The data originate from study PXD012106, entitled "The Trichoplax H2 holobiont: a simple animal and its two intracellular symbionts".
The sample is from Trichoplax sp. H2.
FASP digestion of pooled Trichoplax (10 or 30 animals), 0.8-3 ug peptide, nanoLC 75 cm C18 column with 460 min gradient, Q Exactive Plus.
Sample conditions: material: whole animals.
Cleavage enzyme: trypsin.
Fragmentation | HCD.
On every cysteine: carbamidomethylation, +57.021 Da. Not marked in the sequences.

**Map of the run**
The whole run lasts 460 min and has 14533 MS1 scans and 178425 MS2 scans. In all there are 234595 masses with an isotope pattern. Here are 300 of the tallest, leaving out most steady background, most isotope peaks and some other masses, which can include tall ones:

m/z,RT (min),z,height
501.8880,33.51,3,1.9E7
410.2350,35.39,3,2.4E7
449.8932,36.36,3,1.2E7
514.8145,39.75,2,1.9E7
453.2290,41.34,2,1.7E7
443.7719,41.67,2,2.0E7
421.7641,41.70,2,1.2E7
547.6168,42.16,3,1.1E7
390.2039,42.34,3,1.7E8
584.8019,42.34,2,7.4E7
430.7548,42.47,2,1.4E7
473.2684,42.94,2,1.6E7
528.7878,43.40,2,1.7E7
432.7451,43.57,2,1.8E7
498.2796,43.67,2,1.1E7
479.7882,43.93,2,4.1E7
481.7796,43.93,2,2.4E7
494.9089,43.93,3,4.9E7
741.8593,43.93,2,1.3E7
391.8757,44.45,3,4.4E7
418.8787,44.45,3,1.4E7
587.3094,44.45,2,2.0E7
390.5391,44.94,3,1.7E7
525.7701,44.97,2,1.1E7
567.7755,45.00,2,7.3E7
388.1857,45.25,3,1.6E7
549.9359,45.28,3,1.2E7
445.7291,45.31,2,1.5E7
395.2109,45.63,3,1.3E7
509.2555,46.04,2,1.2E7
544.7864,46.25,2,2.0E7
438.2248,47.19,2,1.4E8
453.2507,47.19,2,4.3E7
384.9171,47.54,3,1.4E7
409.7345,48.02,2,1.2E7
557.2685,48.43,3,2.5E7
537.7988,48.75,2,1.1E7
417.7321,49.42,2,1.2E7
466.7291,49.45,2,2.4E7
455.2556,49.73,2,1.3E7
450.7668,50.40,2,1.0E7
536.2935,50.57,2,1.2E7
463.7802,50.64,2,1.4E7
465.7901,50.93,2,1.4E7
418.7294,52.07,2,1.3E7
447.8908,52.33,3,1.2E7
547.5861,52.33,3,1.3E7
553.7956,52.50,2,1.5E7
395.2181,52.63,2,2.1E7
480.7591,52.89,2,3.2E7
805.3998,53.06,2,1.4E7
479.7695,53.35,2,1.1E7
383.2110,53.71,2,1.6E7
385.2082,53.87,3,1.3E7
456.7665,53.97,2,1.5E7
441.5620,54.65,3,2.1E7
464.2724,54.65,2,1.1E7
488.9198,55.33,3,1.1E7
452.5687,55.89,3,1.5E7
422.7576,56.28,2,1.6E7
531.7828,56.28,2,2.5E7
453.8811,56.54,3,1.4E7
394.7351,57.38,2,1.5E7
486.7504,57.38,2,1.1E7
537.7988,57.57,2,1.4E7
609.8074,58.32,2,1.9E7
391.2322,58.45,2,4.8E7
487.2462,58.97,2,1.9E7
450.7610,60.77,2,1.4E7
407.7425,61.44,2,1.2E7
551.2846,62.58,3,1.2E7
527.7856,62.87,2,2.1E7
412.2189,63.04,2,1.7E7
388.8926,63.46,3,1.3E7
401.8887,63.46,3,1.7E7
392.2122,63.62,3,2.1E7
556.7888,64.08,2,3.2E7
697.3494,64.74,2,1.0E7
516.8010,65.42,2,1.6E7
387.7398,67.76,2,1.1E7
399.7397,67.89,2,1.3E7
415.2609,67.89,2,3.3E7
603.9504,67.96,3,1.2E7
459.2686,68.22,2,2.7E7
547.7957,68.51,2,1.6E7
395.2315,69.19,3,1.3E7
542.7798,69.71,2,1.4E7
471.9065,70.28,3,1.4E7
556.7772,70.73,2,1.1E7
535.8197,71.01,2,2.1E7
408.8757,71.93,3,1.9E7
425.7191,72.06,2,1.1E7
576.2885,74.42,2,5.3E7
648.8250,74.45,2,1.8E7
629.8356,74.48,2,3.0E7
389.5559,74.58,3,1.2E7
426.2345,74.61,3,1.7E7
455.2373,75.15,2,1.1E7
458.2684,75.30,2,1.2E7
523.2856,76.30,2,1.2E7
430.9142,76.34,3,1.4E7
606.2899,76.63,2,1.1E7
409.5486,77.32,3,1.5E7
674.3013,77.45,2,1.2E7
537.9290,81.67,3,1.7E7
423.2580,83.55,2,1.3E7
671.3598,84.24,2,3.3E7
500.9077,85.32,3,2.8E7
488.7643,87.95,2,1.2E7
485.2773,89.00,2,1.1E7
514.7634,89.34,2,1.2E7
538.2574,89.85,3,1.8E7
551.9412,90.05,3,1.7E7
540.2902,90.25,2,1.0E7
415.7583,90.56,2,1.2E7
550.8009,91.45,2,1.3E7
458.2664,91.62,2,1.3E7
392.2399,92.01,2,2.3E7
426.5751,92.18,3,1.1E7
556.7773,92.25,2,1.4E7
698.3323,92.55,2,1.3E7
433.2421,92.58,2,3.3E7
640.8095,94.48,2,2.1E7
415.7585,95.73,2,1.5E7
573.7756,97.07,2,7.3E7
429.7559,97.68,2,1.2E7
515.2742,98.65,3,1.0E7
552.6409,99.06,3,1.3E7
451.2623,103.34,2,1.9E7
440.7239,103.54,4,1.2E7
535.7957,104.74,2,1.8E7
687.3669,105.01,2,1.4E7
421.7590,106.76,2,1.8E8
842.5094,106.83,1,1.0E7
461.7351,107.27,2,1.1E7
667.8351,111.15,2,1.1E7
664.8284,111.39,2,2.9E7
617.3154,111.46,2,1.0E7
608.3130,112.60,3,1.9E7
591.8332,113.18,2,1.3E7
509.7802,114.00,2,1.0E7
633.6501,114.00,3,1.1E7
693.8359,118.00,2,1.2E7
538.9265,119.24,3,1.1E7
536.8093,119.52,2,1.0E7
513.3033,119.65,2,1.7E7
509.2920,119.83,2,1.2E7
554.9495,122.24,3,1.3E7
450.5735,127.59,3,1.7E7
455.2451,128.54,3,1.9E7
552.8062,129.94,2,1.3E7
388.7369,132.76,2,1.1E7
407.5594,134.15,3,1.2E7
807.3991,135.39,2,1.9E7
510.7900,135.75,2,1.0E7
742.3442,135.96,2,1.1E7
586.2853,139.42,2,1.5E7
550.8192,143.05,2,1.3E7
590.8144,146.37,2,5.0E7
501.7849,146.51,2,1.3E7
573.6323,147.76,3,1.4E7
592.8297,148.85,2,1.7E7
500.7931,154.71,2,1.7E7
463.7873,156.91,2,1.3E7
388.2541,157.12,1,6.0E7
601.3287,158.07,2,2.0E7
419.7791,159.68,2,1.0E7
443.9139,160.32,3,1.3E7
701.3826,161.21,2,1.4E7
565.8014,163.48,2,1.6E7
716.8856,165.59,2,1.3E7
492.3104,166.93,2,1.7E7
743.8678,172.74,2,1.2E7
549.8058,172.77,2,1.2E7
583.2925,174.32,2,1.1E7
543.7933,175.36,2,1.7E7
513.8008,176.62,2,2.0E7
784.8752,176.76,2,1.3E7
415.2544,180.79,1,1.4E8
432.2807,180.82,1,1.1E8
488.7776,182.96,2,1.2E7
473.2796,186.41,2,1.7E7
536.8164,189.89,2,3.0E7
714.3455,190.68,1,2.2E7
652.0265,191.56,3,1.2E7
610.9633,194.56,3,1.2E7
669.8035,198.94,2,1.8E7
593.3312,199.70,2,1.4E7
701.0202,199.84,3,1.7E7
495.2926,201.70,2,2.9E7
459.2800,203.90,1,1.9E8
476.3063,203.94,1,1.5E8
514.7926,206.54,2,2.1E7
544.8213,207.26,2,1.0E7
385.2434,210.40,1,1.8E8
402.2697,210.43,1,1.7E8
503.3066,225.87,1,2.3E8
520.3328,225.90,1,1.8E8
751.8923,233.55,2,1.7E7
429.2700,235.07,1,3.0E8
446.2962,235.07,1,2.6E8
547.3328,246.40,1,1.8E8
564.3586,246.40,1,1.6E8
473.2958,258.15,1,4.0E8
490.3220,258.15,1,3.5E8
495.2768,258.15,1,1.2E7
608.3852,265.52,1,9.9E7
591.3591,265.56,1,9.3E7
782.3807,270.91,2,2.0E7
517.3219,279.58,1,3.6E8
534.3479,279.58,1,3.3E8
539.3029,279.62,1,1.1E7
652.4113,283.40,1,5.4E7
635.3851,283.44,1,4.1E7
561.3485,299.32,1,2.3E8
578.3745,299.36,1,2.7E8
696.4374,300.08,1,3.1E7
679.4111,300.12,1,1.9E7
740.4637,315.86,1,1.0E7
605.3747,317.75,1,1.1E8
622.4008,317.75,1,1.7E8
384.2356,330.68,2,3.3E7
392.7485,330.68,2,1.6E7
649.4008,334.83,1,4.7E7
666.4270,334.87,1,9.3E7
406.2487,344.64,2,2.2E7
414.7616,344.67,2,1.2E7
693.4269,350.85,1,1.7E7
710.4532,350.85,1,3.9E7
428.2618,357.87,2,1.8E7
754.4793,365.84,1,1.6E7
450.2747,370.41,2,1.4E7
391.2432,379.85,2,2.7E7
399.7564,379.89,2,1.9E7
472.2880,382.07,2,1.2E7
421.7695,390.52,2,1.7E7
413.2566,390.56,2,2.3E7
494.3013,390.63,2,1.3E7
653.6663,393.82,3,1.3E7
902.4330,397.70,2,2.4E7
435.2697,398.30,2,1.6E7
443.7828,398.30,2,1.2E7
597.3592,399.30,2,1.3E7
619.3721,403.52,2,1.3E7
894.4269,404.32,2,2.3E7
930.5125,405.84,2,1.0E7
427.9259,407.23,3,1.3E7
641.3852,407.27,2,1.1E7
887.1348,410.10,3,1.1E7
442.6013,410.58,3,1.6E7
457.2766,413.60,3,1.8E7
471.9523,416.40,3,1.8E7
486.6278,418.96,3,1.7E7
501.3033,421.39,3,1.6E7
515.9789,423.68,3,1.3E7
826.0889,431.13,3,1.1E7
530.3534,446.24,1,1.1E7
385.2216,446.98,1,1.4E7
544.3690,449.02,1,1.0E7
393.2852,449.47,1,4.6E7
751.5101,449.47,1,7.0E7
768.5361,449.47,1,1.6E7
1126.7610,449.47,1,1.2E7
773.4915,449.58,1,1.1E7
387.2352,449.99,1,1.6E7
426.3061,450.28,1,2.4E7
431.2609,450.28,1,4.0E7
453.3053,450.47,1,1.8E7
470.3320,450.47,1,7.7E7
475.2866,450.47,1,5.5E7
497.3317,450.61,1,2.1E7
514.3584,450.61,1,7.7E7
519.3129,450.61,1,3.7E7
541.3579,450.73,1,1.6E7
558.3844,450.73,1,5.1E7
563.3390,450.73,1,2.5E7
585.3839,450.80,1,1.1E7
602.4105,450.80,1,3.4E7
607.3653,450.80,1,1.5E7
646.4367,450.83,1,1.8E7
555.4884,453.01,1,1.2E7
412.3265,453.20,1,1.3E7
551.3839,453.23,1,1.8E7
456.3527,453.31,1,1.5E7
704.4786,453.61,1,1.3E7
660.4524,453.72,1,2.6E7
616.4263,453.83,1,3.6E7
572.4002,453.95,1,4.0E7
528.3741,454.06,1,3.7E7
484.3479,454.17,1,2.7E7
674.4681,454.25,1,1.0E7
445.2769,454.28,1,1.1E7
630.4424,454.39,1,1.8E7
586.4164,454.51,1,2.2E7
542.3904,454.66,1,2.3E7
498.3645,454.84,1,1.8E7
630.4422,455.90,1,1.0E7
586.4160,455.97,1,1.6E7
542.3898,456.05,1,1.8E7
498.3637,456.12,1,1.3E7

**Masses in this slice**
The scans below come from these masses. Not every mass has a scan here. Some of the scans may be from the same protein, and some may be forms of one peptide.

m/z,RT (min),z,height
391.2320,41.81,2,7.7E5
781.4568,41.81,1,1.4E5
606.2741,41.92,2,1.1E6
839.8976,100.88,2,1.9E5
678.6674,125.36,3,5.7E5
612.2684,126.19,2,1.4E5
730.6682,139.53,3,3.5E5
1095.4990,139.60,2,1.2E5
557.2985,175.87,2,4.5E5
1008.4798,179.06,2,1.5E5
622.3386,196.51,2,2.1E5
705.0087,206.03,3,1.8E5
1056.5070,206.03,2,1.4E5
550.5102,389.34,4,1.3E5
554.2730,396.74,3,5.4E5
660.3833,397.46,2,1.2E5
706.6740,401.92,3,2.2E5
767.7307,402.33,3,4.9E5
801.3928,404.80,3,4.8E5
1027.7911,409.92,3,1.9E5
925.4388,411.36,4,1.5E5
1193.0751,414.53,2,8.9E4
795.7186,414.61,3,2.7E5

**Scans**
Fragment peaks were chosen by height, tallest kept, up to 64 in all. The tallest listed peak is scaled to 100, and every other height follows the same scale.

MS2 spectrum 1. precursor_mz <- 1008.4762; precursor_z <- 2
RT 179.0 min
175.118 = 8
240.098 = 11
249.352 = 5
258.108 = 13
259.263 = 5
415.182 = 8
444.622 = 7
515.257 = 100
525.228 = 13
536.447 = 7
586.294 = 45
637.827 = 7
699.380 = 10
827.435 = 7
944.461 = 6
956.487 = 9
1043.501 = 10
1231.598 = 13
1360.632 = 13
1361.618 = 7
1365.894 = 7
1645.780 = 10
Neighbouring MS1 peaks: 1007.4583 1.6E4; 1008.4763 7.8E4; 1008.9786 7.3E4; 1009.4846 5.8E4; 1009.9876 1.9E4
Annotated peaks: y4 at 515.26 | y5 at 586.29 | y12 at 1360.63 | b2 at 258.11 | y11 at 1231.60 | b5-H2O at 525.23 | b2-H2O at 240.10 | y9 at 1043.50 | y15 at 1645.78 | y6 at 699.38 | y8 at 956.49 | int DGLE at 415.18 | y1 at 175.12 | y7 at 827.44
Suggested sequence: EQIDGLESTSEQLAPQDR
Certainty: high
Alternative assignments: nothing close
Protein: Spectrin beta chain (TRIADDRAFT_32414, B3SAT8, Trichoplax adhaerens)

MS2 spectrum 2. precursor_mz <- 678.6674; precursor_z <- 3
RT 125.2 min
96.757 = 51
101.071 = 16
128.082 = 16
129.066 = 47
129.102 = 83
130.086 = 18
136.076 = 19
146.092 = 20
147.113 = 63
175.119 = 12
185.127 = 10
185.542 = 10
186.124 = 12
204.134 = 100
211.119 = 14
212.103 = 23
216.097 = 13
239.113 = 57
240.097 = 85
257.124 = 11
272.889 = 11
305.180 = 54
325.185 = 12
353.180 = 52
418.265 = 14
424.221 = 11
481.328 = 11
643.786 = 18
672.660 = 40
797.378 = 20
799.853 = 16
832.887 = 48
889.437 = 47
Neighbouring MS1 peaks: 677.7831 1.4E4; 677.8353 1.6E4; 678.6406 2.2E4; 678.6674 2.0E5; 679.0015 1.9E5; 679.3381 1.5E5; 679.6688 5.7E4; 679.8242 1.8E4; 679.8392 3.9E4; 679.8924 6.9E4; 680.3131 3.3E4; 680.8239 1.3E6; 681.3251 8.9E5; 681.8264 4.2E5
Annotated peaks: y2 at 204.13 | b2-NH3 at 240.10 | y1-H2O at 129.10 | y1 at 147.11 | b2-H2O at 239.11 | y3 at 305.18 | b3-NH3 at 353.18 | y16++ at 889.44 | prec-H2O+++ at 672.66 | y14++ at 797.38 | immonium Y at 136.08 | y1-NH3 at 130.09 | b11-H2O++ at 643.79 | a1 at 101.07 | b14-H2O++ at 799.85 | y4 at 418.27 | int TN at 216.10 | y2-H2O at 186.12 | b4-NH3 at 424.22 | b2 at 257.12 | int LA at 185.13
Suggested sequence: QQLANDEAYRDPTNLTGK
Certainty: fairly high
Alternative assignments: nothing close
Protein: Spectrin beta chain (TRIADDRAFT_32414, B3SAT8, Trichoplax adhaerens)

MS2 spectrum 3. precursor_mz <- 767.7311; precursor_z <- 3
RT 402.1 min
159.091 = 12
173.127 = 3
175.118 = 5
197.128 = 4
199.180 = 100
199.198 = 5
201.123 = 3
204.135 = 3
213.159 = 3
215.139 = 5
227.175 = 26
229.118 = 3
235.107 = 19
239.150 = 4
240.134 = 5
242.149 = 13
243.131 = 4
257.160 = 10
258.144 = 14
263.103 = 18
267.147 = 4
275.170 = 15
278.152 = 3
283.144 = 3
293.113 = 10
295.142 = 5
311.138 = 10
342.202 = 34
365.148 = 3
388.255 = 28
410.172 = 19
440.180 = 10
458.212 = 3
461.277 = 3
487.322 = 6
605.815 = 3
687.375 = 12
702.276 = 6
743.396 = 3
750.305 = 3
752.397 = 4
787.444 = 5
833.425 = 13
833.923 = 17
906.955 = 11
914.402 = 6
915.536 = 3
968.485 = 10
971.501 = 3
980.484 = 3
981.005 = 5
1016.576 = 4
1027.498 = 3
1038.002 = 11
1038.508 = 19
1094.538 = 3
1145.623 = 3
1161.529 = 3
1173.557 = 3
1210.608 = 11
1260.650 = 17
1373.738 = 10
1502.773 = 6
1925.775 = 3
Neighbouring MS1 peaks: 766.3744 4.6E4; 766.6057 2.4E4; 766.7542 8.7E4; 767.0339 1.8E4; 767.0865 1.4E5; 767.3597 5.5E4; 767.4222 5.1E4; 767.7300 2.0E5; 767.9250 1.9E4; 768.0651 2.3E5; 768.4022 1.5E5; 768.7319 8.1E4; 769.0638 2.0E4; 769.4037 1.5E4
Annotated peaks: a2 at 199.18 | b3 at 342.20 | y3 at 388.26 | b2 at 227.18 | int DFF at 410.17 | int DF-CO at 235.11 | y16++ 13C at 1038.51 | int DF at 263.10 | y10 at 1260.65 | y13++ 13C at 833.92 | y2 at 275.17 | y2-NH3 at 258.14 | int IQ at 242.15 | y13++ at 833.43 | y11++ at 687.38 | immonium W at 159.09 | y16++ at 1038.00 | y14++ at 906.96 | int FYE at 440.18 | int YE at 293.11 | y2-H2O at 257.16 | y11 at 1373.74 | int FY at 311.14 | y4 at 487.32 | y12 at 1502.77 | int FF at 295.14 | int EI-CO at 215.14 | y6 at 787.44 | int EI at 243.13 | y8 at 1016.58 | int FF-CO at 267.15 | int FY-CO at 283.14 | y15++ at 980.48 | y7 at 915.54 | y17++ at 1094.54 | y9 at 1145.62 | y15-H2O++ at 971.50 | int LD-CO at 201.12 | int LD at 229.12 | int VI at 213.16
Suggested sequence: LLDFFYEIDETKNWVIQK
Certainty: high
Alternative assignments: nothing close
Protein: Spectrin beta chain (TRIADDRAFT_32414, B3SAT8, Trichoplax adhaerens)

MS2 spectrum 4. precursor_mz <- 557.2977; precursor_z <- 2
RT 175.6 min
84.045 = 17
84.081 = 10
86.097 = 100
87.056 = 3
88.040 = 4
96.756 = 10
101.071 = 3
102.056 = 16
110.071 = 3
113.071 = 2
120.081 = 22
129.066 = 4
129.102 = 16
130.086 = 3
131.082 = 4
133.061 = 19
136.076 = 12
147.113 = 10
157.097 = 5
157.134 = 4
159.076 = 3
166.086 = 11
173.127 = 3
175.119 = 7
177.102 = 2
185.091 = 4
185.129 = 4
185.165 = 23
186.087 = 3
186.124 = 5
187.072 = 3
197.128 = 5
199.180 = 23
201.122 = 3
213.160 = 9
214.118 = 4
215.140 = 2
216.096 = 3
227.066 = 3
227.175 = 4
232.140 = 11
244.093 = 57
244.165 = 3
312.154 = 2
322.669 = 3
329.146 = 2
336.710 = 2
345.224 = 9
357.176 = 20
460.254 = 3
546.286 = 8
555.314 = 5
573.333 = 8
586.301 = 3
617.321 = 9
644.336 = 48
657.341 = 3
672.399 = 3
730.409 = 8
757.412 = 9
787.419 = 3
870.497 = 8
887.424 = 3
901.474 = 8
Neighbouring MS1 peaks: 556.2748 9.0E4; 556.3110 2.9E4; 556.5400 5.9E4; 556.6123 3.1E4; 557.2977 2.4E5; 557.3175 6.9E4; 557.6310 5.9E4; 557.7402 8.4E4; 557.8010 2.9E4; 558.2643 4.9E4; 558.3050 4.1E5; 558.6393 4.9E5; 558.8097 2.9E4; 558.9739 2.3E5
Annotated peaks: immonium L/I at 86.10 | b2 at 244.09 | y6 at 644.34 | int IL-CO at 199.18 | b3 at 357.18 | immonium Q-NH3 at 84.05 | y2 at 232.14 | y7 at 757.41 | y3 at 345.22 | y8 at 870.50 | y1 at 175.12 | int PS-CO at 157.10 | int IL at 227.18 | a1 at 88.04 | int PS at 185.09 | y4 at 460.25 | immonium Q at 101.07 | b2-NH3 at 227.07 | a2 at 216.10 | y6++ at 322.67
Suggested sequence: DQILPSDLGR
Certainty: high
Alternative assignments: nothing close
Protein: Spectrin beta chain (TRIADDRAFT_32414, B3SAT8, Trichoplax adhaerens)

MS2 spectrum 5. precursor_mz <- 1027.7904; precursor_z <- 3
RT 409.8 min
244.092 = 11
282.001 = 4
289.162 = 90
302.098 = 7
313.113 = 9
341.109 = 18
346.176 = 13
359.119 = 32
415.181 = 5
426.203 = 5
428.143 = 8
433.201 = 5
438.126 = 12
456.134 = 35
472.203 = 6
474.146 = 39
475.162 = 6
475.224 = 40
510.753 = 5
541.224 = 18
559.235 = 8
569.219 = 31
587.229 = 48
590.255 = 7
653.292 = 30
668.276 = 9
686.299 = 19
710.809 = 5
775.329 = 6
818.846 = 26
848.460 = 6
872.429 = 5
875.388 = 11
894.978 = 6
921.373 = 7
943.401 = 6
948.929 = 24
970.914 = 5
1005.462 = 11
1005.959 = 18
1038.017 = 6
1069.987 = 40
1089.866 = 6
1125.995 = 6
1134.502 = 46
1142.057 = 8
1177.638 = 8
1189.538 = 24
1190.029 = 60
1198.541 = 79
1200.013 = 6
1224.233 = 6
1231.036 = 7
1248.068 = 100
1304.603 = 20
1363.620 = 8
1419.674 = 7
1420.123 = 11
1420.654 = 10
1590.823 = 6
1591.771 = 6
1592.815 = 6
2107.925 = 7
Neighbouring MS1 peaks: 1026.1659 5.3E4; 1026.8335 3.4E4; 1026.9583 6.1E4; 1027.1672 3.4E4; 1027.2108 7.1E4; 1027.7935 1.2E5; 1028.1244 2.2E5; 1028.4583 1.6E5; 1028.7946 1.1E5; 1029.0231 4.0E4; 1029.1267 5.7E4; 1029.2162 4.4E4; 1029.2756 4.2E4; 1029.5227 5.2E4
Annotated peaks: y21++ at 1248.07 | y2 at 289.16 | y20++ at 1198.54 | y20-NH3++ at 1190.03 | b6 at 587.23 | y19++ at 1134.50 | y18++ at 1069.99 | y4 at 475.22 | b5 at 474.15 | b5-H2O at 456.13 | b4 at 359.12 | b6-H2O at 569.22 | y11++ at 653.29 | y14++ at 818.85 | y20-H2O++ at 1189.54 | y16++ at 948.93 | y22++ at 1304.60 | b7 at 686.30 | y17++ 13C at 1005.96 | b4-H2O at 341.11 | b3 at 244.09 | y15++ at 875.39 | y17++ at 1005.46 | a6 at 559.24 | y8 at 921.37 | y5 at 590.26 | int ADD at 302.10 | y19-NH3++ at 1126.00 | b9 at 943.40 | y13++ at 775.33 | int ADDL at 415.18 | y12++ at 710.81
Suggested sequence: N(+0.98)GADDLVQEELFISEDIRDAMEDADNR
Certainty: high
Alternative assignments: nothing close
Protein: Spectrin beta chain (TRIADDRAFT_32414, B3SAT8, Trichoplax adhaerens)

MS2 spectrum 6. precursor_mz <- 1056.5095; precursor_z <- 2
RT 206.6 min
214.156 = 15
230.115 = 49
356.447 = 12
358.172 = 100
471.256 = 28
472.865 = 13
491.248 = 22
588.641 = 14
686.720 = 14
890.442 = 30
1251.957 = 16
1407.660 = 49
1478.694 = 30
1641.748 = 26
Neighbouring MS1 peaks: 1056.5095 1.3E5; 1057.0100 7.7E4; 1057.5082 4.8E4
Annotated peaks: b3 at 358.17 | b13 at 1407.66 | b2 at 230.12 | y15 at 1478.69 | y9 at 890.44 | b4 at 471.26 | y16 at 1641.75 | y5 at 491.25
Suggested sequence: TQQIYASSDDIANTLSGAEK
Certainty: fairly high
Alternative assignments: nothing close
Protein: Spectrin beta chain (TRIADDRAFT_32414, B3SAT8, Trichoplax adhaerens)

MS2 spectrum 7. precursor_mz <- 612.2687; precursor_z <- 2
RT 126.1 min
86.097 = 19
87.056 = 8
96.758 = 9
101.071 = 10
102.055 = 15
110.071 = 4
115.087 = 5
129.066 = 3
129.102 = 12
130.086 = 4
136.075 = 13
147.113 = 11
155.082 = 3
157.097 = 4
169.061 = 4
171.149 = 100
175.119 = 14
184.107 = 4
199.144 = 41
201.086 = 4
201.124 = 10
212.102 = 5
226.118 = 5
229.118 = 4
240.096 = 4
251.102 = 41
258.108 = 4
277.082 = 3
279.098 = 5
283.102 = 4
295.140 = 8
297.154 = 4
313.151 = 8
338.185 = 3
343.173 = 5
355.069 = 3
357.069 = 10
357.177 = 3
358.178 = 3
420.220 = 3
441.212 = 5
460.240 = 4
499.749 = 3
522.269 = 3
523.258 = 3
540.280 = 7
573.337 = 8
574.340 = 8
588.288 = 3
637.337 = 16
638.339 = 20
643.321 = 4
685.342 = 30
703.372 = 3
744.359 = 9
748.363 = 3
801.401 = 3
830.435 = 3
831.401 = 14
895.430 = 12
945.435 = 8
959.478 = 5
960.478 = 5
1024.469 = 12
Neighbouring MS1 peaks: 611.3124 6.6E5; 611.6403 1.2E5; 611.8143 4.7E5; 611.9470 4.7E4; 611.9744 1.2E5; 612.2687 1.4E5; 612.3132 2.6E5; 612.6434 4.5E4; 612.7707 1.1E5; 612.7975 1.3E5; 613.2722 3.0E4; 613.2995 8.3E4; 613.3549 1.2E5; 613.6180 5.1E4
Annotated peaks: a2 at 251.10 | y7 at 831.40 | y1 at 175.12 | immonium Y at 136.08 | y6 at 744.36 | immonium N at 87.06 | y8 at 945.44 | b2 at 279.10 | y5 at 643.32 | y2 at 338.19
Suggested sequence: DYNSTSAFYR
Certainty: high
Alternative assignments: nothing close
Protein: Spectrin beta chain (TRIADDRAFT_32414, B3SAT8, Trichoplax adhaerens)

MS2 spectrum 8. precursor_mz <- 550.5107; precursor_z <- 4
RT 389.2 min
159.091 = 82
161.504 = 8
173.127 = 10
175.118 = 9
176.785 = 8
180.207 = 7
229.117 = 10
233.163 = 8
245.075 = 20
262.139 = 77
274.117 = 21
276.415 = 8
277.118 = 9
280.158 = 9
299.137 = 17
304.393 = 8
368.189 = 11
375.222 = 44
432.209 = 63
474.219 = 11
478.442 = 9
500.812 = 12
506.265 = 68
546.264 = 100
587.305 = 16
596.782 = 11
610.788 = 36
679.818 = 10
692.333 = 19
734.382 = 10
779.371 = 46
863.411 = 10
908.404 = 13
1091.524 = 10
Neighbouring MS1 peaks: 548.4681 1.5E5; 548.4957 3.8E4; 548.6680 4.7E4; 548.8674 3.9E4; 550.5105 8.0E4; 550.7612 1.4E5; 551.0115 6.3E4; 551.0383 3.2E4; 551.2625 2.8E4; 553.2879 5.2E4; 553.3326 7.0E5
Annotated peaks: b9++ at 546.26 | immonium W at 159.09 | y2 at 262.14 | y4 at 506.27 | b7++ at 432.21 | y6 at 779.37 | y3 at 375.22 | b10++ at 610.79 | int SW at 274.12 | int DE at 245.08 | y5 at 692.33 | b5 at 587.31 | y7 at 908.40 | b4 at 474.22 | b7 at 863.41 | int ID at 229.12 | b9 at 1091.52 | int FE at 277.12
Suggested sequence: AHQHLFEIDEAESWMIDK
Certainty: high
Alternative assignments: nothing close
Protein: Spectrin beta chain (TRIADDRAFT_32414, B3SAT8, Trichoplax adhaerens)

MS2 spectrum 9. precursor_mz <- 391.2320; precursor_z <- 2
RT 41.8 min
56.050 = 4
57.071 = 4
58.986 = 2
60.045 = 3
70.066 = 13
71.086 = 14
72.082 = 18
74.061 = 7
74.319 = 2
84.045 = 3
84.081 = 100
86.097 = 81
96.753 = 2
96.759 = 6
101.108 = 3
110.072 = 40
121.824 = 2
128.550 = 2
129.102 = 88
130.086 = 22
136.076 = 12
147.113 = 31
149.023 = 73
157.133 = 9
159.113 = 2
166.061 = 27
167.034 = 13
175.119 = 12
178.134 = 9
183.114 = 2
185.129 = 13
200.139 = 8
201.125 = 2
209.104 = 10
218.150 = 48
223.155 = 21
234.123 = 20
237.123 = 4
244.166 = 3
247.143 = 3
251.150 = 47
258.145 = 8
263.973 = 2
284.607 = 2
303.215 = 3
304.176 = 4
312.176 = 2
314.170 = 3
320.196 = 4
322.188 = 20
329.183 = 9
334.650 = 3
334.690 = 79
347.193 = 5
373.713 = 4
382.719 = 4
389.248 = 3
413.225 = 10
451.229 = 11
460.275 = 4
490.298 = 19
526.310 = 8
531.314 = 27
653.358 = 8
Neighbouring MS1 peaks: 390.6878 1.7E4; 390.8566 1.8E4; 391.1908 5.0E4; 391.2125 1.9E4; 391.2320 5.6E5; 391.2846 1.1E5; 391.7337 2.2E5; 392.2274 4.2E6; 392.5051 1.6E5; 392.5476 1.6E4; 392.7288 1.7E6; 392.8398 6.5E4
Annotated peaks: immonium K-NH3 at 84.08 | y1-H2O at 129.10 | immonium L/I at 86.10 | y6++ at 334.69 | y2 at 218.15 | b2 at 251.15 | immonium H at 110.07 | y1 at 147.11 | y5 at 531.31 | y1-NH3 at 130.09 | a2 at 223.16 | b3 at 322.19 | int AI at 185.13 | int HAIE at 451.23 | int HA at 209.10 | int AI-CO at 157.13 | y3-H2O at 329.18 | y2-H2O at 200.14 | y3 at 347.19 | prec-NH3++ at 382.72 | b3-H2O at 304.18 | y4 at 460.28 | immonium K at 101.11 | int AIE at 314.17 | immonium E-H2O at 84.05 | y2-NH3 at 201.13
Suggested sequence: LHAIEAK
Certainty: high
Alternative assignments: nothing close
Protein: Spectrin beta chain (TRIADDRAFT_32414, B3SAT8, Trichoplax adhaerens)

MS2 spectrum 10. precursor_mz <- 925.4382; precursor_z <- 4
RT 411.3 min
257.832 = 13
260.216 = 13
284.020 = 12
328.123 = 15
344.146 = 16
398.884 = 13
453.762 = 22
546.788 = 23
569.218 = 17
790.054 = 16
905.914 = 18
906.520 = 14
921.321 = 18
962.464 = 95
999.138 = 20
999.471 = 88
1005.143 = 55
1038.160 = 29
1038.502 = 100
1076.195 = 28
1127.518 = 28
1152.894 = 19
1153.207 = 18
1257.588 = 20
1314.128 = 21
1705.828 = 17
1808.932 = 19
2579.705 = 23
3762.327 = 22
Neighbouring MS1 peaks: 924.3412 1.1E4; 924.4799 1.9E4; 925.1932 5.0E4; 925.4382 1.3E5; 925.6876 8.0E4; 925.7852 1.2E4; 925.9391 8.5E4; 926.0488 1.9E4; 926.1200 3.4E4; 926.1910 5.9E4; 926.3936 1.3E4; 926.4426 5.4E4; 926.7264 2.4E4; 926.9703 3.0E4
Annotated peaks: y26+++ 13C at 1038.50 | y24+++ at 962.46 | y25+++ at 1005.14 | y26+++ at 1038.16 | y19++ at 1127.52 | y9++ at 546.79 | y7++ at 453.76 | y22++ at 1314.13 | y21++ at 1257.59 | b6-NH3 at 569.22 | int DDL at 344.15 | y7 at 906.52
Suggested sequence: NGADDLVQEELFISEDIRDAMEDADNRFTQLK picked at isotope +1
Certainty: medium
Alternative assignments: N(+0.98)GADDLVQEELFISEDIRDAMEDADNRFTQLK [very low]
Protein: Spectrin beta chain (TRIADDRAFT_32414, B3SAT8, Trichoplax adhaerens)

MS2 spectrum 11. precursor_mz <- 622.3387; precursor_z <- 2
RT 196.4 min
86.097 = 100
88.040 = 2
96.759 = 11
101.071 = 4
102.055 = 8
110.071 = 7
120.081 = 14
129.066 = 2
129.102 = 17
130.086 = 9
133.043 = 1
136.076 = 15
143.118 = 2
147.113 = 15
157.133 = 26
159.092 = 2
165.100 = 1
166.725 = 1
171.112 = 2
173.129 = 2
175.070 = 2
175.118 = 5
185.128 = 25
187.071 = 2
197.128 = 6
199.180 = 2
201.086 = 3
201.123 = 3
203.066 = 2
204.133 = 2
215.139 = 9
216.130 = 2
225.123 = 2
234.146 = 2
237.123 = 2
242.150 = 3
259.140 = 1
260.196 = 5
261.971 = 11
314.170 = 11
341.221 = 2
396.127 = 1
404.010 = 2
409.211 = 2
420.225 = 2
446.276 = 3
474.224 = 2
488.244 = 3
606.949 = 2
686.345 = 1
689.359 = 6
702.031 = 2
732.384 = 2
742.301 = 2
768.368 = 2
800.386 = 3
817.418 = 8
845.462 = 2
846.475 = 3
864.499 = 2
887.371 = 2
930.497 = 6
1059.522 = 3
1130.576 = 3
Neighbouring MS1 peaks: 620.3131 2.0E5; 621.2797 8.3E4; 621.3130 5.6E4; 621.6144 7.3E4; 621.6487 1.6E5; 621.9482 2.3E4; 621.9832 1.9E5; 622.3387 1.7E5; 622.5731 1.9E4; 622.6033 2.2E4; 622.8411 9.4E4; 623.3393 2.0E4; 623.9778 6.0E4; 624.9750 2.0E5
Annotated peaks: immonium L/I at 86.10 | a2 at 157.13 | b2 at 185.13 | y1-H2O at 129.10 | y1 at 147.11 | b3 at 314.17 | y1-NH3 at 130.09 | immonium E at 102.06 | y6 at 817.42 | y7 at 930.50 | y5 at 689.36 | y2 at 260.20 | immonium Q at 101.07 | int LQ at 242.15 | int AE at 201.09 | y3 at 446.28 | y6-NH3 at 800.39 | y9 at 1130.58 | y6++ at 409.21 | immonium W at 159.09
Suggested sequence: IAELQNEWLK
Certainty: high
Alternative assignments: nothing close
Protein: Spectrin beta chain (TRIADDRAFT_32414, B3SAT8, Trichoplax adhaerens)

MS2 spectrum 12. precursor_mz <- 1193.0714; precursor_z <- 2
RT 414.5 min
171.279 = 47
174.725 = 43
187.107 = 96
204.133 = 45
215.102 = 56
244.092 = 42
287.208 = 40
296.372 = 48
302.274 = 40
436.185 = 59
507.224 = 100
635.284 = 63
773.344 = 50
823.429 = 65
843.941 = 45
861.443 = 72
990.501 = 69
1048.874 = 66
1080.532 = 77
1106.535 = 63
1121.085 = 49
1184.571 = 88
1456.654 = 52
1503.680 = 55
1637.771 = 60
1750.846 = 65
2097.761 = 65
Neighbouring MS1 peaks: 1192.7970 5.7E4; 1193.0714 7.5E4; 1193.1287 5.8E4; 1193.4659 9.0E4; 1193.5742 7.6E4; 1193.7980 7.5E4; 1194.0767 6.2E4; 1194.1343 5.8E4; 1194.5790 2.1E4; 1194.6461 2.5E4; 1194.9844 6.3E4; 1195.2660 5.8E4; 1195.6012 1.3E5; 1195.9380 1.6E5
Annotated peaks: y4 at 507.22 | int VD-CO at 187.11 | prec-NH3++ at 1184.57 | b9 at 1080.53 | y7 at 861.44 | y8 at 990.50 | b7 at 823.43 | b14 at 1750.85 | y5 at 635.28 | b13 at 1637.77 | y3 at 436.19 | int VD at 215.10 | y12-NH3++ at 773.34
Suggested sequence: (-17.03)-QRVDEIVQEWEELLQACEK
Certainty: fairly high
Alternative assignments: nothing close
Protein: Spectrin beta chain (TRIADDRAFT_32414, B3SAT8, Trichoplax adhaerens)

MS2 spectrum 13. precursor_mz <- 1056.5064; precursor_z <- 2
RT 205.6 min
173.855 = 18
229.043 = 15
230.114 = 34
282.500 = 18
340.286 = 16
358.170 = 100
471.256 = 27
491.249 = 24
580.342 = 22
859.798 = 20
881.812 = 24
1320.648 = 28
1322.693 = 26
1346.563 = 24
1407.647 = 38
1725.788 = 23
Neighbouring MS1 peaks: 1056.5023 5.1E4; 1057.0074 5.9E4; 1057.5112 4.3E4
The same precursor as scan 6. Recurring here: scan 6's b2, b3, b4, b13 and y5.
Annotated peaks: b3 at 358.17 | b13 at 1407.65 | b2 at 230.11 | y13 at 1320.65 | b4 at 471.26 | y5 at 491.25
Suggested sequence: TQQIYASSDDIANTLSGAEK
Certainty: fairly high
Alternative assignments: nothing close
Protein: Spectrin beta chain (TRIADDRAFT_32414, B3SAT8, Trichoplax adhaerens)

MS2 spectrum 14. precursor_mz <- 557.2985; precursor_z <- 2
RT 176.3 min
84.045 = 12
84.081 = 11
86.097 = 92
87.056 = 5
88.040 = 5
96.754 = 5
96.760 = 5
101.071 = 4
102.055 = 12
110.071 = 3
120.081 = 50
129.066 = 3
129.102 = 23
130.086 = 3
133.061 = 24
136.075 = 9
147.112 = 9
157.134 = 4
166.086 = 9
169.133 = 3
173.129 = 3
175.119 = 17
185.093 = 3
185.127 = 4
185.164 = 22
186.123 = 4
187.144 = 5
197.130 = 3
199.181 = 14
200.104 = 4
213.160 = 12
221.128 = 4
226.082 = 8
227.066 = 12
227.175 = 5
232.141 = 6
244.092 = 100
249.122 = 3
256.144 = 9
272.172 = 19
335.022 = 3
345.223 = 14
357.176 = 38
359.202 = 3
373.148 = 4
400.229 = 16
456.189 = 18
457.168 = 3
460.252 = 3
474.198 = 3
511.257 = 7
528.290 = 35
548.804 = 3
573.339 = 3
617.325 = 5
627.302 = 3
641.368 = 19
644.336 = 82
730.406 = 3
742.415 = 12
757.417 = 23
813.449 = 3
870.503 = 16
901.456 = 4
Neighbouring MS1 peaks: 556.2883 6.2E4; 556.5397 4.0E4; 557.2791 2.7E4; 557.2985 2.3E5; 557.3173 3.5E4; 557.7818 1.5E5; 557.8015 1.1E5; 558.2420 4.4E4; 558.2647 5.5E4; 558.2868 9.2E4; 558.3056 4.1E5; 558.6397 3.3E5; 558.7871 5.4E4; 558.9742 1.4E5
Same precursor as scan 4. Recurring here: scan 4's b3, y1, y2, y3, y4, y6, y7 and y8.
Annotated peaks: b2 at 244.09 | immonium L/I at 86.10 | y6 at 644.34 | b3 at 357.18 | y7 at 757.42 | y1 at 175.12 | y8 at 870.50 | int IL-CO at 199.18 | y3 at 345.22 | b2-NH3 at 227.07 | immonium Q-NH3 at 84.05 | b2-H2O at 226.08 | y2 at 232.14 | a1 at 88.04 | int IL at 227.18 | immonium Q at 101.07 | int PS at 185.09 | y4 at 460.25 | y6-NH3 at 627.30
Suggested sequence: DQILPSDLGR
Certainty: high
Alternative assignments: nothing close
Protein: Spectrin beta chain (TRIADDRAFT_32414, B3SAT8, Trichoplax adhaerens)

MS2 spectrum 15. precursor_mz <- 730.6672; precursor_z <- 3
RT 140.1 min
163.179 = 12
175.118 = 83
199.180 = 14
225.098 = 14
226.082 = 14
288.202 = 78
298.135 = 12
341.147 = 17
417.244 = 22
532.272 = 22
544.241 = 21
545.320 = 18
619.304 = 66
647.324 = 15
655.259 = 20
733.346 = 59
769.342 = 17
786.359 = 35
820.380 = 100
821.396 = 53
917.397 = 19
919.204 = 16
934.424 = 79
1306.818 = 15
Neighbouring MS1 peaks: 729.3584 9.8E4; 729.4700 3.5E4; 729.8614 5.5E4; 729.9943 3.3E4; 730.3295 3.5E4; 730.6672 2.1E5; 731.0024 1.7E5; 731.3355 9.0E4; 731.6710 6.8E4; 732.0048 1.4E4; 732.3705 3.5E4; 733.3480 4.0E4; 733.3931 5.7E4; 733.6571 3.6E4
Annotated peaks: y7 at 820.38 | y1 at 175.12 | y8 at 934.42 | y2 at 288.20 | y5 at 619.30 | y6 at 733.35 | b8 at 786.36 | y3 at 417.24 | y4 at 532.27 | b6 at 544.24 | b7-H2O at 655.26 | y8-NH3 at 917.40 | b4-H2O at 341.15 | b8-NH3 at 769.34
Suggested sequence: VGSDGQELIDNQNSNSDEIR
Certainty: high
Alternative assignments: nothing close
Protein: Spectrin beta chain (TRIADDRAFT_32414, B3SAT8, Trichoplax adhaerens)

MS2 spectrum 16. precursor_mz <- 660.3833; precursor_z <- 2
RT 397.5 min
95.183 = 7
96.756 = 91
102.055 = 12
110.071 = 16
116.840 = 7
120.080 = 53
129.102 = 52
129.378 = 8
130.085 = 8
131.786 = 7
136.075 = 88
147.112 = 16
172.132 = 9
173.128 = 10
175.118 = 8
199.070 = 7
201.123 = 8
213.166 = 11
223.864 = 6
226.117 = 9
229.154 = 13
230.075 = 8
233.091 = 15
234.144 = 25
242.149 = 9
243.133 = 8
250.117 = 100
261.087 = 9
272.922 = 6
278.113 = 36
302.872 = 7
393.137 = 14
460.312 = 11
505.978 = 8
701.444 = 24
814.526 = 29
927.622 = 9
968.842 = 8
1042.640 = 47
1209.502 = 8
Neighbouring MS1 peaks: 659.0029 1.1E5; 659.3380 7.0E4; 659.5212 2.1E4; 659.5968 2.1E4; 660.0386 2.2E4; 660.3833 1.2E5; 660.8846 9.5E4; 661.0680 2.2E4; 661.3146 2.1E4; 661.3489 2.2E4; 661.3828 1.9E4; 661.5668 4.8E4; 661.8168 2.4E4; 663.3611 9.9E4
Annotated peaks: a2 at 250.12 | immonium Y at 136.08 | y1-H2O at 129.10 | y9 at 1042.64 | b2 at 278.11 | y7 at 814.53 | y2 at 234.14 | y6 at 701.44 | y1 at 147.11 | b3 at 393.14 | y4 at 460.31 | int LS-CO at 173.13 | b2-NH3 at 261.09 | int LQ at 242.15 | y8 at 927.62 | int LS at 201.12 | y1-NH3 at 130.09
Suggested sequence: NYDLLLQLLSK
Certainty: high
Alternative assignments: nothing close
Protein: Spectrin beta chain (TRIADDRAFT_32414, B3SAT8, Trichoplax adhaerens)

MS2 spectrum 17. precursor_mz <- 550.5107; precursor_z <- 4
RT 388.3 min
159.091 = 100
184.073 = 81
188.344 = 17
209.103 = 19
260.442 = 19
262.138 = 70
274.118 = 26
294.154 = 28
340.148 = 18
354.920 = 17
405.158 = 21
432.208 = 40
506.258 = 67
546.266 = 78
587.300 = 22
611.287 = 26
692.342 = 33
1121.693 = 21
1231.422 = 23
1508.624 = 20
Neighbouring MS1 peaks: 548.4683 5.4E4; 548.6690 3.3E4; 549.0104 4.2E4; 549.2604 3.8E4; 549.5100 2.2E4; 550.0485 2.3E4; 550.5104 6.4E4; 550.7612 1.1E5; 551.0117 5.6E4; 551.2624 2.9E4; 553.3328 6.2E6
The same precursor as scan 8. Shared peaks include scan 8's b5, b7++, b9++, y2, y4 and y5.
Annotated peaks: immonium W at 159.09 | b9++ at 546.27 | y2 at 262.14 | y4 at 506.26 | b7++ at 432.21 | y5 at 692.34 | b5++ at 294.15 | int SW at 274.12 | b5 at 587.30 | int SWM at 405.16 | b2 at 209.10
Suggested sequence: AHQHLFEIDEAESWMIDK
Certainty: fairly high
Alternative assignments: nothing close
Protein: Spectrin beta chain (TRIADDRAFT_32414, B3SAT8, Trichoplax adhaerens)

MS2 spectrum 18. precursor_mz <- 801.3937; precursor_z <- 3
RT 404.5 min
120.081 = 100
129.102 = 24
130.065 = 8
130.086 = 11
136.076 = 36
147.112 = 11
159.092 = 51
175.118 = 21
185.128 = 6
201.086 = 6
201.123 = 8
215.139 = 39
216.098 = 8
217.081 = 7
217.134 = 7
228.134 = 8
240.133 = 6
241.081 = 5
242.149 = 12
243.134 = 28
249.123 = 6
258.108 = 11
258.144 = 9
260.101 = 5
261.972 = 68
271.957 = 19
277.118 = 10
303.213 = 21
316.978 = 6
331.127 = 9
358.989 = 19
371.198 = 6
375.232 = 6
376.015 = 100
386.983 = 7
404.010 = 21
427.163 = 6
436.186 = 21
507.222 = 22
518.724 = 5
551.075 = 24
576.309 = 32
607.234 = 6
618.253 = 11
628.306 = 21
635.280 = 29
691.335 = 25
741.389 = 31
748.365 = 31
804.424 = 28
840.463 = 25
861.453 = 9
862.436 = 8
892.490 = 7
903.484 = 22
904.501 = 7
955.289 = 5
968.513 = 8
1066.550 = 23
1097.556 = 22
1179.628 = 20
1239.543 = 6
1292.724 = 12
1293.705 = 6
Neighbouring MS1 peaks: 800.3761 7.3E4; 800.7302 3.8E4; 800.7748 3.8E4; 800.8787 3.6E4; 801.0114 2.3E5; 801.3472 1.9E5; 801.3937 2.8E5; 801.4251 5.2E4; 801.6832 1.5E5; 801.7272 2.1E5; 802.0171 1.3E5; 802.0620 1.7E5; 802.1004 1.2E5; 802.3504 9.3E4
Against scan 12, this peptide measures about 17.03 Da heavier. Recurring here: that scan's y3, y4, y5 and y7. Moved by the same mass: that scan's b7 to 840.46, b9 to 1097.56.
Annotated peaks: immonium W at 159.09 | b6 at 741.39 | y6 at 748.37 | y5 at 635.28 | b7 at 840.46 | y1-H2O at 129.10 | y4 at 507.22 | b9 at 1097.56 | y3 at 436.19 | b5 at 628.31 | y5-NH3 at 618.25 | y1-NH3 at 130.09 | y1 at 147.11 | y7 at 861.45 | y2-H2O at 258.14 | b8 at 968.51 | b6++ at 371.20
Suggested sequence: QRVDEIVQEWEELLQACEK
Certainty: high
Alternative assignments: nothing close
Protein: Spectrin beta chain (TRIADDRAFT_32414, B3SAT8, Trichoplax adhaerens)

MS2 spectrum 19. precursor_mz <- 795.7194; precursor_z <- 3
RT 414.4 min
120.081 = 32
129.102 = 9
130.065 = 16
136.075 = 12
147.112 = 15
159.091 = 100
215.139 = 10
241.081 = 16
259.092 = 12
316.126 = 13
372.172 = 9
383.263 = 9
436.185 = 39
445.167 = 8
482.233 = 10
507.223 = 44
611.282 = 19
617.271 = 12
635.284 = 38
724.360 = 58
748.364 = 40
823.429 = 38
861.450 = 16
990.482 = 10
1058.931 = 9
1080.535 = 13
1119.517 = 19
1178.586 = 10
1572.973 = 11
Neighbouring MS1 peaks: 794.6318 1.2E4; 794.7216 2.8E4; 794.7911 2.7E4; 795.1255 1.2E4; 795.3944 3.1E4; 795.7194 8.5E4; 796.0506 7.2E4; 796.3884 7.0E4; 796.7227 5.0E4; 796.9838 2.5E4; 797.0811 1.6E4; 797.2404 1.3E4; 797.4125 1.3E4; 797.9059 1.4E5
The same neutral mass as scan 12, in a different charge state and at about the same time. Recurring here: that scan's b7, b9, y3, y4, y5, y7 and y8.
Annotated peaks: immonium W at 159.09 | b6 at 724.36 | y4 at 507.22 | y6 at 748.36 | y3 at 436.19 | y5 at 635.28 | b7 at 823.43 | y9 at 1119.52 | b5 at 611.28 | int EE-H2O at 241.08 | y7 at 861.45 | y1 at 147.11 | b9 at 1080.54 | int EW at 316.13 | int EE at 259.09 | y5-H2O at 617.27 | y8 at 990.48 | b4 at 482.23 | y1-H2O at 129.10
Suggested sequence: (-17.03)-QRVDEIVQEWEELLQACEK
Certainty: high
Alternative assignments: nothing close
Protein: Spectrin beta chain (TRIADDRAFT_32414, B3SAT8, Trichoplax adhaerens)

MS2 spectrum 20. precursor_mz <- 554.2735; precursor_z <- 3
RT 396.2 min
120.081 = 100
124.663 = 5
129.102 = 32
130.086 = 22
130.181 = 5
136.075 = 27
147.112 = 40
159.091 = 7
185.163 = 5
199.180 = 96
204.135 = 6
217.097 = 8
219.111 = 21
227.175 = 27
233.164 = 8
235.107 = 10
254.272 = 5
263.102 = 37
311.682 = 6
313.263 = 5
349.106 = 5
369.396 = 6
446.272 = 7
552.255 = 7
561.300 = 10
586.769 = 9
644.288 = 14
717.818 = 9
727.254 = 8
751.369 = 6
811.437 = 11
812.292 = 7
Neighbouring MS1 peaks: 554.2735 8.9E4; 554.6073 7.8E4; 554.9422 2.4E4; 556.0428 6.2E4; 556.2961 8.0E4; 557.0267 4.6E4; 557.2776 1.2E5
Annotated peaks: immonium F at 120.08 | a2 at 199.18 | y1 at 147.11 | int FD at 263.10 | y1-H2O at 129.10 | b2 at 227.18 | y1-NH3 at 130.09 | y10++ at 644.29 | y6 at 811.44 | int FD-CO at 235.11 | y4 at 561.30 | y11++ at 717.82 | y9++ at 586.77 | y3 at 446.27 | int LHDW at 552.26 | immonium W at 159.09
Suggested sequence: LLFDMDDLHDWIK
Certainty: high
Alternative assignments: nothing close
Protein: Spectrin beta chain (TRIADDRAFT_32414, B3SAT8, Trichoplax adhaerens)

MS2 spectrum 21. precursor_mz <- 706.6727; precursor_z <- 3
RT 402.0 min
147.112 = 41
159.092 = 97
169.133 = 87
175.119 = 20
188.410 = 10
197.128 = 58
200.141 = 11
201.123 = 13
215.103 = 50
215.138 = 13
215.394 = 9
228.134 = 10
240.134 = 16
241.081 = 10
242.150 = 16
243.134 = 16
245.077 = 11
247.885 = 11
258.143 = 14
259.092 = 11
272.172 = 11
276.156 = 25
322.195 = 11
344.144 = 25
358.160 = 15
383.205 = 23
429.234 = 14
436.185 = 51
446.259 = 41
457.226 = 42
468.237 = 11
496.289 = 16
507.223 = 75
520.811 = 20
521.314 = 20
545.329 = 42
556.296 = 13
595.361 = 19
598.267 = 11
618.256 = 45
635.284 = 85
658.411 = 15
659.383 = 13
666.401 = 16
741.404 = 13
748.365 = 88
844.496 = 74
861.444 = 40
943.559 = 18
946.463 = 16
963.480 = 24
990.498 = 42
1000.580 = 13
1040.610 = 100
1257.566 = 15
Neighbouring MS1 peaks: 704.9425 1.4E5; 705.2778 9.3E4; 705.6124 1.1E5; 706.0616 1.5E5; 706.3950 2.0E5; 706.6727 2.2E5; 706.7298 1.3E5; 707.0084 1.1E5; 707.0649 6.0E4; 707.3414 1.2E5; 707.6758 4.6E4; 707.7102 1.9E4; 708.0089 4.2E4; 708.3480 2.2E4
Against scan 18, the neutral mass is about 284.16 Da lighter. Recurring here: that scan's y1, y3, y4, y5, y6 and y7. Moved by the same mass: scan 18's b5 to 344.14 (b3 here), b6 to 457.23 (b4 here), b7 to 556.30 (b5 here).
Annotated peaks: immonium W at 159.09 | y6 at 748.37 | y5 at 635.28 | y4 at 507.22 | y3 at 436.19 | b2 at 215.10 | y5-NH3 at 618.26 | b4 at 457.23 | y8 at 990.50 | y1 at 147.11 | y7 at 861.44 | b3 at 344.14 | y2 at 276.16 | int LQ at 242.15 | int EI at 243.13 | int DEI at 358.16 | b10 at 1257.57 | a4 at 429.23 | y2-H2O at 258.14 | int EI-CO at 215.14 | b5 at 556.30 | int EE at 259.09 | int VQ-CO at 200.14 | int DE at 245.08 | int VQ at 228.13 | int EE-H2O at 241.08
Suggested sequence: VDEIVQEWEELLQACEK
Certainty: high
Alternative assignments: nothing close
Protein: Spectrin beta chain (TRIADDRAFT_32414, B3SAT8, Trichoplax adhaerens)

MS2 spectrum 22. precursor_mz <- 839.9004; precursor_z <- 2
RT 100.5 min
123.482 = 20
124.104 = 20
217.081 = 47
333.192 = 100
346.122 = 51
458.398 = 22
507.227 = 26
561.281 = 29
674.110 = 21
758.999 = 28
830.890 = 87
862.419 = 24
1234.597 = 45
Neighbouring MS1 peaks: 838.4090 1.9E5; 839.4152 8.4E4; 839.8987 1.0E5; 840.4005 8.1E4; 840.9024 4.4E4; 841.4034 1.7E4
Annotated peaks: prec-H2O++ at 830.89 | b3 at 346.12 | b2 at 217.08 | y11 at 1234.60 | y4 at 561.28
Suggested sequence: SEEVGTSLSEVHNYK
Certainty: fairly high
Alternative assignments: nothing close
Protein: Spectrin beta chain (TRIADDRAFT_32414, B3SAT8, Trichoplax adhaerens)

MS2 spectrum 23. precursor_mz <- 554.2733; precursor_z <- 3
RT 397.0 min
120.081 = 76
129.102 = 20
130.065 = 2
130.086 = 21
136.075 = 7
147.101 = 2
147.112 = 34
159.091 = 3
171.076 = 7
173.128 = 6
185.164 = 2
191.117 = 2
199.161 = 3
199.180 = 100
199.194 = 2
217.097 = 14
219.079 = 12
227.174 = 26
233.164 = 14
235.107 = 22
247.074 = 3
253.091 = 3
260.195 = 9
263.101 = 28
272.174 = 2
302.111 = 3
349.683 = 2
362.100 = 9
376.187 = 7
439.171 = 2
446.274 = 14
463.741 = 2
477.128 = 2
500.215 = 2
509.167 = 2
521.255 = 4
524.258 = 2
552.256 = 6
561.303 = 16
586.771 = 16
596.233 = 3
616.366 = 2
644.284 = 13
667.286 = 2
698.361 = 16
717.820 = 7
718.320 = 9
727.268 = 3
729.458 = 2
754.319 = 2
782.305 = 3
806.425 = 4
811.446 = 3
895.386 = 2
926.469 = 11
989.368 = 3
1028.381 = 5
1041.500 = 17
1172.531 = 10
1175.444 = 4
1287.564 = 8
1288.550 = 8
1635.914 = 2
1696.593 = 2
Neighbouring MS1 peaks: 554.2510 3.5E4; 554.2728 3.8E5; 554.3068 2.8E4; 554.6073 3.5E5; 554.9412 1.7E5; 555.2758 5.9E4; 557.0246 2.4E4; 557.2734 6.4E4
Same precursor as scan 20. The peaks in common include that scan's b2, y1, y3, y4, y6, y9++, y10++ and y11++.
Annotated peaks: a2 at 199.18 | immonium F at 120.08 | y1 at 147.11 | int FD at 263.10 | b2 at 227.17 | int FD-CO at 235.11 | y1-NH3 at 130.09 | y1-H2O at 129.10 | y8 at 1041.50 | y9++ at 586.77 | y4 at 561.30 | y5 at 698.36 | y3 at 446.27 | y10++ at 644.28 | int DM-CO at 219.08 | y7 at 926.47 | y9 at 1172.53 | y2 at 260.20 | y11++ 13C at 718.32 | int DMD at 362.10 | y10 at 1287.56 | y11++ at 717.82 | int LFD at 376.19 | int LHDW at 552.26 | y8++ at 521.26 | int DW at 302.11 | y6 at 811.45 | int HD at 253.09 | int DM at 247.07 | immonium W at 159.09 | int FDMD at 509.17 | int HDW at 439.17 | y5++ at 349.68 | y7++ at 463.74 | int DMDD at 477.13
Suggested sequence: LLFDMDDLHDWIK
Certainty: high
Alternative assignments: nothing close
Protein: Spectrin beta chain (TRIADDRAFT_32414, B3SAT8, Trichoplax adhaerens)

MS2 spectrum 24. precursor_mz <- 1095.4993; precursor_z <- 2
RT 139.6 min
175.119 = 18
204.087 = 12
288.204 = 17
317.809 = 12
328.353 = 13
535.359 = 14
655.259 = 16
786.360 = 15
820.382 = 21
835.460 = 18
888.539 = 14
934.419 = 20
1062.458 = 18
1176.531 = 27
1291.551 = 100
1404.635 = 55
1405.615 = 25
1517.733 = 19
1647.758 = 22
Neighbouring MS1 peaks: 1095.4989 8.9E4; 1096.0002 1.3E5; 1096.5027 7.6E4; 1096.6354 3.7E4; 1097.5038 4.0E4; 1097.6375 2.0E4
The same neutral mass as scan 15, in a different charge state. Recurring here: that scan's b8, y1, y2, y7 and y8.
Annotated peaks: y11 at 1291.55 | y12 at 1404.64 | y10 at 1176.53 | y7 at 820.38 | y8 at 934.42 | y13 at 1517.73 | y1 at 175.12 | y2 at 288.20 | b7-H2O at 655.26 | b8 at 786.36
Suggested sequence: VGSDGQELIDNQNSNSDEIR
Certainty: fairly high
Alternative assignments: nothing close
Protein: Spectrin beta chain (TRIADDRAFT_32414, B3SAT8, Trichoplax adhaerens)

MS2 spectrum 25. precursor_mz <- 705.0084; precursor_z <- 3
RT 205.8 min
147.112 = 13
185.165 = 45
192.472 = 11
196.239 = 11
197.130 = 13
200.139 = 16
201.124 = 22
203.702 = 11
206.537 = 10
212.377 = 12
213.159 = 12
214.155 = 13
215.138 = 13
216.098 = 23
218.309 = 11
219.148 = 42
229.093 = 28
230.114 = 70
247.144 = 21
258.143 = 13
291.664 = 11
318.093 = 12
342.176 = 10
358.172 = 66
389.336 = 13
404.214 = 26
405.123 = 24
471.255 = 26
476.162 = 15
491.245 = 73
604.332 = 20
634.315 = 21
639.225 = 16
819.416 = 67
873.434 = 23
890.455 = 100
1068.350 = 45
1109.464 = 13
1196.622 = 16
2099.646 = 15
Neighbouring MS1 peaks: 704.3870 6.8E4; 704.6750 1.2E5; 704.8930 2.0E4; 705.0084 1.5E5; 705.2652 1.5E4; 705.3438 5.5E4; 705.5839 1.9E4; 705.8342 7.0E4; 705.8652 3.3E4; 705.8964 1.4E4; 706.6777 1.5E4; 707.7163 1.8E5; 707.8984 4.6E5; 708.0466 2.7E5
Annotated peaks: y9 at 890.46 | y5 at 491.25 | b2 at 230.11 | y8 at 819.42 | b3 at 358.17 | b4 at 471.26 | y4 at 404.21 | int SSDD at 405.12 | y9-NH3 at 873.43 | int NT at 216.10 | int LS at 201.12 | b5 at 634.32 | y6 at 604.33 | y1 at 147.11 | int TL-H2O at 197.13 | b10 at 1109.46 | int TL at 215.14 | y2-H2O at 258.14 | int SDD at 318.09
Suggested sequence: TQQIYASSDDIANTLSGAEK picked at isotope +1
Certainty: high
Alternative assignments: nothing close
Protein: Spectrin beta chain (TRIADDRAFT_32414, B3SAT8, Trichoplax adhaerens)

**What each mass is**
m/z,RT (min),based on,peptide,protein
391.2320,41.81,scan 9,LHAIEAK,Spectrin beta chain (B3SAT8)
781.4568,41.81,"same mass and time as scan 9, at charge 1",LHAIEAK,Spectrin beta chain (B3SAT8)
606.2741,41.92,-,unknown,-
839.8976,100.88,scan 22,SEEVGTSLSEVHNYK,Spectrin beta chain (B3SAT8)
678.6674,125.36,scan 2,QQLANDEAYRDPTNLTGK,Spectrin beta chain (B3SAT8)
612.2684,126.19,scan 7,DYNSTSAFYR,Spectrin beta chain (B3SAT8)
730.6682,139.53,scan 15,VGSDGQELIDNQNSNSDEIR,Spectrin beta chain (B3SAT8)
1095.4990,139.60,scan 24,VGSDGQELIDNQNSNSDEIR,Spectrin beta chain (B3SAT8)
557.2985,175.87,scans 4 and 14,DQILPSDLGR,Spectrin beta chain (B3SAT8)
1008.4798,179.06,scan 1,EQIDGLESTSEQLAPQDR,Spectrin beta chain (B3SAT8)
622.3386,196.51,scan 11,IAELQNEWLK,Spectrin beta chain (B3SAT8)
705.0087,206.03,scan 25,TQQIYASSDDIANTLSGAEK picked at isotope +1,Spectrin beta chain (B3SAT8)
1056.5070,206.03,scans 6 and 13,TQQIYASSDDIANTLSGAEK,Spectrin beta chain (B3SAT8)
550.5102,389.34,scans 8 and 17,AHQHLFEIDEAESWMIDK,Spectrin beta chain (B3SAT8)
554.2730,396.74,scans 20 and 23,LLFDMDDLHDWIK,Spectrin beta chain (B3SAT8)
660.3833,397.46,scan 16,NYDLLLQLLSK,Spectrin beta chain (B3SAT8)
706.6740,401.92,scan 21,VDEIVQEWEELLQACEK,Spectrin beta chain (B3SAT8)
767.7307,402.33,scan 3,LLDFFYEIDETKNWVIQK,Spectrin beta chain (B3SAT8)
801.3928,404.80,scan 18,QRVDEIVQEWEELLQACEK,Spectrin beta chain (B3SAT8)
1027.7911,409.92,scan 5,N(+0.98)GADDLVQEELFISEDIRDAMEDADNR,Spectrin beta chain (B3SAT8)
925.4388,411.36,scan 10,NGADDLVQEELFISEDIRDAMEDADNRFTQLK picked at isotope +1 (uncertain),Spectrin beta chain (B3SAT8)
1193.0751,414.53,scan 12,(-17.03)-QRVDEIVQEWEELLQACEK,Spectrin beta chain (B3SAT8)
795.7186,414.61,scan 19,(-17.03)-QRVDEIVQEWEELLQACEK,Spectrin beta chain (B3SAT8)

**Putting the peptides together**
- Scans 1, 2, 3, 4, 5, 6, 7, 8, 9, 10, 11, 12, 13, 14, 15, 16, 17, 18, 19, 20, 21, 22, 23, 24 and 25: 17 peptides of Spectrin beta chain (TRIADDRAFT_32414, B3SAT8, Trichoplax adhaerens). These scans cover residues 779-796, 811-821, 889-908, 938-955, 993-999, 1048-1080, 1121-1139, 1275-1292, 1335-1344, 1491-1505, 1574-1591, 1633-1664 and 1805-1824 of its 2211 residues.